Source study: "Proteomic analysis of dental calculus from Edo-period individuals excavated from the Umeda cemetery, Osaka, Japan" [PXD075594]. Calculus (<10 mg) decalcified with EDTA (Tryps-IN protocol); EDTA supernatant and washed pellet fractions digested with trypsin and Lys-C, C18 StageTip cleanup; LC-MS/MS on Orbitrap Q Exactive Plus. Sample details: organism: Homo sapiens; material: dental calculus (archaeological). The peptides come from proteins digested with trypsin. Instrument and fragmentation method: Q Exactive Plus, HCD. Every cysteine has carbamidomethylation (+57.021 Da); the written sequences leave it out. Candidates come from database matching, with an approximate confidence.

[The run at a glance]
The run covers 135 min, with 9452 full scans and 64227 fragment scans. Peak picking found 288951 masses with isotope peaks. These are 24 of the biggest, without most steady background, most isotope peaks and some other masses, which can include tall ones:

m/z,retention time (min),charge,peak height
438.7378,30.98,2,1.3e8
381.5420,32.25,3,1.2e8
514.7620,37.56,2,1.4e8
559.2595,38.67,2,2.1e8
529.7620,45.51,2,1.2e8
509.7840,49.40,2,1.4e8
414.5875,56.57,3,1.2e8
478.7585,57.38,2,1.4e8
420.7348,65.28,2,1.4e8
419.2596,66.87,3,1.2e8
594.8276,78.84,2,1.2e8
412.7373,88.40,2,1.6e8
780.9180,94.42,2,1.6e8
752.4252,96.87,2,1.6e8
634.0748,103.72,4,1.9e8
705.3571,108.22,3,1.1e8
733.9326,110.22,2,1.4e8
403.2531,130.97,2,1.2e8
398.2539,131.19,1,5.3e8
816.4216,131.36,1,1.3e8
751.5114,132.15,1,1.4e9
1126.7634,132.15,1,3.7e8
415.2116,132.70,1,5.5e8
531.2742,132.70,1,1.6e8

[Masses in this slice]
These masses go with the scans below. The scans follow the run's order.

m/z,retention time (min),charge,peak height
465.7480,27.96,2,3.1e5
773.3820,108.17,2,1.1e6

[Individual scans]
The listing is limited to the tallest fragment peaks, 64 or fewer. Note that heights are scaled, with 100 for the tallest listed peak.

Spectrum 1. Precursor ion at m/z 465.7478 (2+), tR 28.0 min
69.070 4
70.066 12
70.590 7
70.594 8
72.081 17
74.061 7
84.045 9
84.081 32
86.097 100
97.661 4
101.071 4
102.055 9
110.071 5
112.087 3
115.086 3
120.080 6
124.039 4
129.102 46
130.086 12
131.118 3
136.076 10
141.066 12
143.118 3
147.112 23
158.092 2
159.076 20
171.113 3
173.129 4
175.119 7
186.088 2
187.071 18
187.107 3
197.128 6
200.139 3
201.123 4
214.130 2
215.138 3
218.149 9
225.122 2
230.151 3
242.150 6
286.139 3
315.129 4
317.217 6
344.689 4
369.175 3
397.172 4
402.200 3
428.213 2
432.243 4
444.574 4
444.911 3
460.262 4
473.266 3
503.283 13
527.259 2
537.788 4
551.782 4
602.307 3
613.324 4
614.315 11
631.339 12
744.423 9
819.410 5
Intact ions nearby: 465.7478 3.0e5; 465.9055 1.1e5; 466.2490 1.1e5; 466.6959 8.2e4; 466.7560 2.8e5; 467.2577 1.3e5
Shortlist:
1. GEIQADVAK - 0.99
Annotation:
69.070 4 none
70.066 12 none
70.590 7 none
70.594 8 none
72.081 17 immonium V
74.061 7 none
84.045 9 immonium E-H2O
84.081 32 immonium K-NH3
86.097 100 immonium L/I
97.661 4 none
101.071 4 immonium Q
102.055 9 immonium E
110.071 5 none
112.087 3 none
115.086 3 none
120.080 6 none
124.039 4 none
129.102 46 y1-H2O
130.086 12 y1-NH3
131.118 3 none
136.076 10 none
141.066 12 none
143.118 3 int. VA-CO
147.112 23 y1
158.092 2 none
159.076 20 a2
171.113 3 int. VA
173.129 4 none
175.119 7 none
186.088 2 none
187.071 18 b2
187.107 3 none
197.128 6 none
200.139 3 y2-H2O
201.123 4 y2-NH3
214.130 2 none
215.138 3 none
218.149 9 y2
225.122 2 none
230.151 3 none
242.150 6 int. IQ
286.139 3 int. ADV
315.129 4 int. QAD
317.217 6 y3
344.689 4 none
369.175 3 none
397.172 4 none
402.200 3 none
428.213 2 b4
432.243 4 y4
444.574 4 none
444.911 3 none
460.262 4 none
473.266 3 none
503.283 13 y5
527.259 2 none
537.788 4 none
551.782 4 none
602.307 3 none
613.324 4 y6-H2O
614.315 11 y6-NH3
631.339 12 y6
744.423 9 y7
819.410 5 none

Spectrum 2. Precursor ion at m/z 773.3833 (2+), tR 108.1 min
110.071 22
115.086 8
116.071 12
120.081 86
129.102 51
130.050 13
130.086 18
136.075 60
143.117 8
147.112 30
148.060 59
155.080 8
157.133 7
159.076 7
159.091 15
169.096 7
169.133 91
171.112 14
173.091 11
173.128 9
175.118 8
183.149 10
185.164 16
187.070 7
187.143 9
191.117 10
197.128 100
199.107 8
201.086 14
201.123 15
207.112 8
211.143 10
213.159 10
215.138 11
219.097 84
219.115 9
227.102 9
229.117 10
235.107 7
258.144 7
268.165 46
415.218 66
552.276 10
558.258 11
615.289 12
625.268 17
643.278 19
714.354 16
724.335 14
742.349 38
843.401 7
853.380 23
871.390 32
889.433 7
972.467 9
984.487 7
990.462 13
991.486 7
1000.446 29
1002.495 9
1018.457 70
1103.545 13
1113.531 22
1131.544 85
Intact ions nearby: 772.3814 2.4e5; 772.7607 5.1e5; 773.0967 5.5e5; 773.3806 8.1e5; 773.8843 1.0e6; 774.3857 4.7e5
Shortlist:
1. EAGFTHVEFLPVAE - 0.99
Annotation:
110.071 22 immonium H
115.086 8 none
116.071 12 none
120.081 86 immonium F
129.102 51 none
130.050 13 y1-H2O
130.086 18 none
136.075 60 none
143.117 8 int. VA-CO
147.112 30 none
148.060 59 y1
155.080 8 none
157.133 7 none
159.076 7 none
159.091 15 none
169.096 7 none
169.133 91 int. PV-CO
171.112 14 int. VA
173.091 11 a2
173.128 9 none
175.118 8 none
183.149 10 int. LP-CO
185.164 16 none
187.070 7 none
187.143 9 none
191.117 10 none
197.128 100 int. PV
199.107 8 none
201.086 14 b2
201.123 15 int. VE-CO
207.112 8 none
211.143 10 int. LP
213.159 10 none
215.138 11 none
219.097 84 y2
219.115 9 none
227.102 9 none
229.117 10 int. VE
235.107 7 none
258.144 7 none
268.165 46 int. PVA
415.218 66 y4
552.276 10 none
558.258 11 none
615.289 12 a6
625.268 17 b6-H2O
643.278 19 b6
714.354 16 a7
724.335 14 b7-H2O
742.349 38 b7
843.401 7 a8
853.380 23 b8-H2O
871.390 32 b8
889.433 7 none
972.467 9 none
984.487 7 none
990.462 13 a9
991.486 7 none
1000.446 29 b9-H2O
1002.495 9 none
1018.457 70 b9
1103.545 13 a10
1113.531 22 b10-H2O
1131.544 85 b10

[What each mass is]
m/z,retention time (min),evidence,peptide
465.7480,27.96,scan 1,GEIQADVAK
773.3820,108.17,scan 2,EAGFTHVEFLPVAE